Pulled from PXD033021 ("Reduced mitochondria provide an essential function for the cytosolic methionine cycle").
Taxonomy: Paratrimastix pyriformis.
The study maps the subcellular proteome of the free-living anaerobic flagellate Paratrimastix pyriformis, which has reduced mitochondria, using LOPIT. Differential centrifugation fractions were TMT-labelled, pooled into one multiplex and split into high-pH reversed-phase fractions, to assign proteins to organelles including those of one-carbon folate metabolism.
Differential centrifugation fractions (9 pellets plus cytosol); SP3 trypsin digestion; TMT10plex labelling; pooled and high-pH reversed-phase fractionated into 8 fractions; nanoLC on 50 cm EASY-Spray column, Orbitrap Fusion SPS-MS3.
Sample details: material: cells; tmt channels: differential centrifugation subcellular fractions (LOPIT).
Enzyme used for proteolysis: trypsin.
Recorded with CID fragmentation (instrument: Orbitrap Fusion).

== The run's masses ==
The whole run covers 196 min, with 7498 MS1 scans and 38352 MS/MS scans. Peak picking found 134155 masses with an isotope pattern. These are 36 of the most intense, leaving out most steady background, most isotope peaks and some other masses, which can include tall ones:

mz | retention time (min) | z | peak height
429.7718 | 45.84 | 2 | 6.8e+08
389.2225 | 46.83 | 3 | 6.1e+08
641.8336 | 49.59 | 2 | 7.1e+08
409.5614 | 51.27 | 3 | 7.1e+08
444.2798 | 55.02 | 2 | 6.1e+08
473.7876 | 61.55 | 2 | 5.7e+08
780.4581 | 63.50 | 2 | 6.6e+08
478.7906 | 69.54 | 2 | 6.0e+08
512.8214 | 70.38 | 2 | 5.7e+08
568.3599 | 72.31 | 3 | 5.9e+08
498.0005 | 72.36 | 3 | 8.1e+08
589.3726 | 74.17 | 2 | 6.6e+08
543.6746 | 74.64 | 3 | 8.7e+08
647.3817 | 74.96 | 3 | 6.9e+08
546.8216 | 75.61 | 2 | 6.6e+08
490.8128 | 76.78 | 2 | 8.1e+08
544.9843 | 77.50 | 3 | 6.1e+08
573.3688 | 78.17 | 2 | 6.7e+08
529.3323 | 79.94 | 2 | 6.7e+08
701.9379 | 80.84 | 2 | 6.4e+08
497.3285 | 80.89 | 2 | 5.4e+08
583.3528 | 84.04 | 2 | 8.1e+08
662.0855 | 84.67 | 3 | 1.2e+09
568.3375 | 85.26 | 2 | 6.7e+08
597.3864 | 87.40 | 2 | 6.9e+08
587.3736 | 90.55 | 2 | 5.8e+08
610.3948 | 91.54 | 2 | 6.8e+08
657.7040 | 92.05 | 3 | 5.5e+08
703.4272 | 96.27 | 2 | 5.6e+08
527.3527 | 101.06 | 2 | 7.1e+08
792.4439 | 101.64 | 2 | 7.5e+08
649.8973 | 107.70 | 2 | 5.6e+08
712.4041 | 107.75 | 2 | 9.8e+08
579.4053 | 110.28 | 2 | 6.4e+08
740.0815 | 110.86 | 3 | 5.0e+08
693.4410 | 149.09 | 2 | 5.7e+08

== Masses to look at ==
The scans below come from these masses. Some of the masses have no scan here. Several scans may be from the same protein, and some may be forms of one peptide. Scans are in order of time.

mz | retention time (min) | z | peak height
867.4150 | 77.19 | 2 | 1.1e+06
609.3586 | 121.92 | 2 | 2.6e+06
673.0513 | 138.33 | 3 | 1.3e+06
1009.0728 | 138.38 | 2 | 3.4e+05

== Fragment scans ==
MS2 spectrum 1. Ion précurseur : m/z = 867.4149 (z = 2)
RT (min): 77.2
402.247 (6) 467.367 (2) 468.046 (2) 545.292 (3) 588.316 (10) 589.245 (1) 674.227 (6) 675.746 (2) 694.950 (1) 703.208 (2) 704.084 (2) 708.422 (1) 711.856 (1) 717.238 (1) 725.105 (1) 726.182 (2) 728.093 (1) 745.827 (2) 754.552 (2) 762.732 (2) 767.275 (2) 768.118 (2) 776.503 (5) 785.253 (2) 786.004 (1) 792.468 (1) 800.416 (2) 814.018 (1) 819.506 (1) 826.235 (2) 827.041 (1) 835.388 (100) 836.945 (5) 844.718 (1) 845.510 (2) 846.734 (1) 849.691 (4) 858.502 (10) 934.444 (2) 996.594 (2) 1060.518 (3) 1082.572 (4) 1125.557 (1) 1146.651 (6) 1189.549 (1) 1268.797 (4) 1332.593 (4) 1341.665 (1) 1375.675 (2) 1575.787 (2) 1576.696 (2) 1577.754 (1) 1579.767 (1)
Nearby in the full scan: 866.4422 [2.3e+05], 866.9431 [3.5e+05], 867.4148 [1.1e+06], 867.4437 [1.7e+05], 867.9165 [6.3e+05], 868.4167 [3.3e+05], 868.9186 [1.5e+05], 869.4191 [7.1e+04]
Interpreted peaks:
- y3 +NLR, 402.247
- y5 +AD, 588.316
- y9, 1060.518
- y10 +E, 1189.549
- b3 +(tmt)-EGE, 545.292
- b10, 1332.593
- y10-CH4SO, 1125.557
Best match: (tmt)-EGEEPLM(ox)DADNLR
Chance of being right: 90%

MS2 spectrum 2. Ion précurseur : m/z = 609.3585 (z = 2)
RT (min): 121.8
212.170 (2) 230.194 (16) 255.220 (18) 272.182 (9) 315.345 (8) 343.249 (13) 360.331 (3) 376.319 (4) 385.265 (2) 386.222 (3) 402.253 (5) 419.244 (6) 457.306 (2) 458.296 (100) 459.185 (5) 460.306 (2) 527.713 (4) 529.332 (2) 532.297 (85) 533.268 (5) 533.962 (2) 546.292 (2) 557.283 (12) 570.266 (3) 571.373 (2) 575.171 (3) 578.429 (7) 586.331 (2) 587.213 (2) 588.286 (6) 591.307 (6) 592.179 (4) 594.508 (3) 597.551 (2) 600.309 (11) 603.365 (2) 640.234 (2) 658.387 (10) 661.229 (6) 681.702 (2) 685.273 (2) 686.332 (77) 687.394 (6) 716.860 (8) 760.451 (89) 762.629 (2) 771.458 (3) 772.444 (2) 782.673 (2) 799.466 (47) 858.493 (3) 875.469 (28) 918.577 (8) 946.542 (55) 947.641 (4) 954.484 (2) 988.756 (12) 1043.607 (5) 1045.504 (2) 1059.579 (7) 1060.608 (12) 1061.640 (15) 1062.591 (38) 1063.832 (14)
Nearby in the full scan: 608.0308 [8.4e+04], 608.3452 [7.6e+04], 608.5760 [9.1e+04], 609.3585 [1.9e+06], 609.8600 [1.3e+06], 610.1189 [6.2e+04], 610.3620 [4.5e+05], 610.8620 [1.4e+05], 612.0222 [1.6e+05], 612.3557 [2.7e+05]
Interpreted peaks:
- y2 +PR, 272.182
- y3 +F, 419.244
- y6 +VEL, 760.451
- y7 +D, 875.469
- b1 +(tmt)-L, 343.249
- b2 +D, 458.296
- b5 +VEL, 799.466
- b6 +F, 946.542
- b7 +P, 1043.607
Best match: (tmt)-LDVELFPR
Chance of being right: 98%

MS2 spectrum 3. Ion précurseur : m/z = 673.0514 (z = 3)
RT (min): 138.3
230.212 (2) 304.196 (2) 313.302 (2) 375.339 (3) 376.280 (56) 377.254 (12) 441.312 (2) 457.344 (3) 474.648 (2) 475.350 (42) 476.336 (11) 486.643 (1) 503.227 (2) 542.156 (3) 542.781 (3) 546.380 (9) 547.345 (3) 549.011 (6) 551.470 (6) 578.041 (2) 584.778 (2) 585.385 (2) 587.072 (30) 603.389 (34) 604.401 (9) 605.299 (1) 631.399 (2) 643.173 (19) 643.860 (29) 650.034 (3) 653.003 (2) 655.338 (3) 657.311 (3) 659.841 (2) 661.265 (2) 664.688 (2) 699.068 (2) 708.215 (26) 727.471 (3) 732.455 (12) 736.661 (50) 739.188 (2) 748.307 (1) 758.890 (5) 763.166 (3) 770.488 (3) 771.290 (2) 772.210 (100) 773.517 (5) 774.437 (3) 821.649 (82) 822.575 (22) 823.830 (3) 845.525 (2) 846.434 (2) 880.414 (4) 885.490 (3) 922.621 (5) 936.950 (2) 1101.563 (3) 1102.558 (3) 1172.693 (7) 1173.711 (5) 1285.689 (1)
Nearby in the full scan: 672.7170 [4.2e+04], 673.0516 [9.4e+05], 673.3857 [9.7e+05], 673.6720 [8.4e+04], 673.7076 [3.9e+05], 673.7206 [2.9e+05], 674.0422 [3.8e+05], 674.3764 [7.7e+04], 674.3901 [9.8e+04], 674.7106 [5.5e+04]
Interpreted peaks:
- y1 +K(tmt), 376.280
- y2 +V, 475.350
- y3 +A, 546.380
- y4 +G, 603.389
- y5 +E, 732.455
- y6 +I, 845.525
- b5, 770.488
- b6 +D, 885.490
- b8 +SE, 1101.563
- b10 +AI, 1285.689
- y4-H2O, 585.385
- y4 isotope, 604.401
- b8 isotope, 1102.558
Best match: (tmt)-WLGALDSEAIEGAVK(tmt)
Chance of being right: 99%

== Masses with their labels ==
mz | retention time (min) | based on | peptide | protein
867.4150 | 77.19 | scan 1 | (tmt)-EGEEPLM(ox)DADNLR | Apoptosis inhibitory 5 (A0ABQ8UMG6)
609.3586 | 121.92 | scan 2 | (tmt)-LDVELFPR | E3 ubiquitin-protein ligase (A0ABQ8UGX6)
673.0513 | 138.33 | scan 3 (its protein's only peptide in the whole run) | (tmt)-WLGALDSEAIEGAVK(tmt) | SWI/SNF chromatin-remodeling complex subunit snf22 (A0ABQ8UT29) (rests on one peptide)
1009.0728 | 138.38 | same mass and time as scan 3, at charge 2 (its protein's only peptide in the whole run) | (tmt)-WLGALDSEAIEGAVK(tmt) | SWI/SNF chromatin-remodeling complex subunit snf22 (A0ABQ8UT29) (rests on one peptide)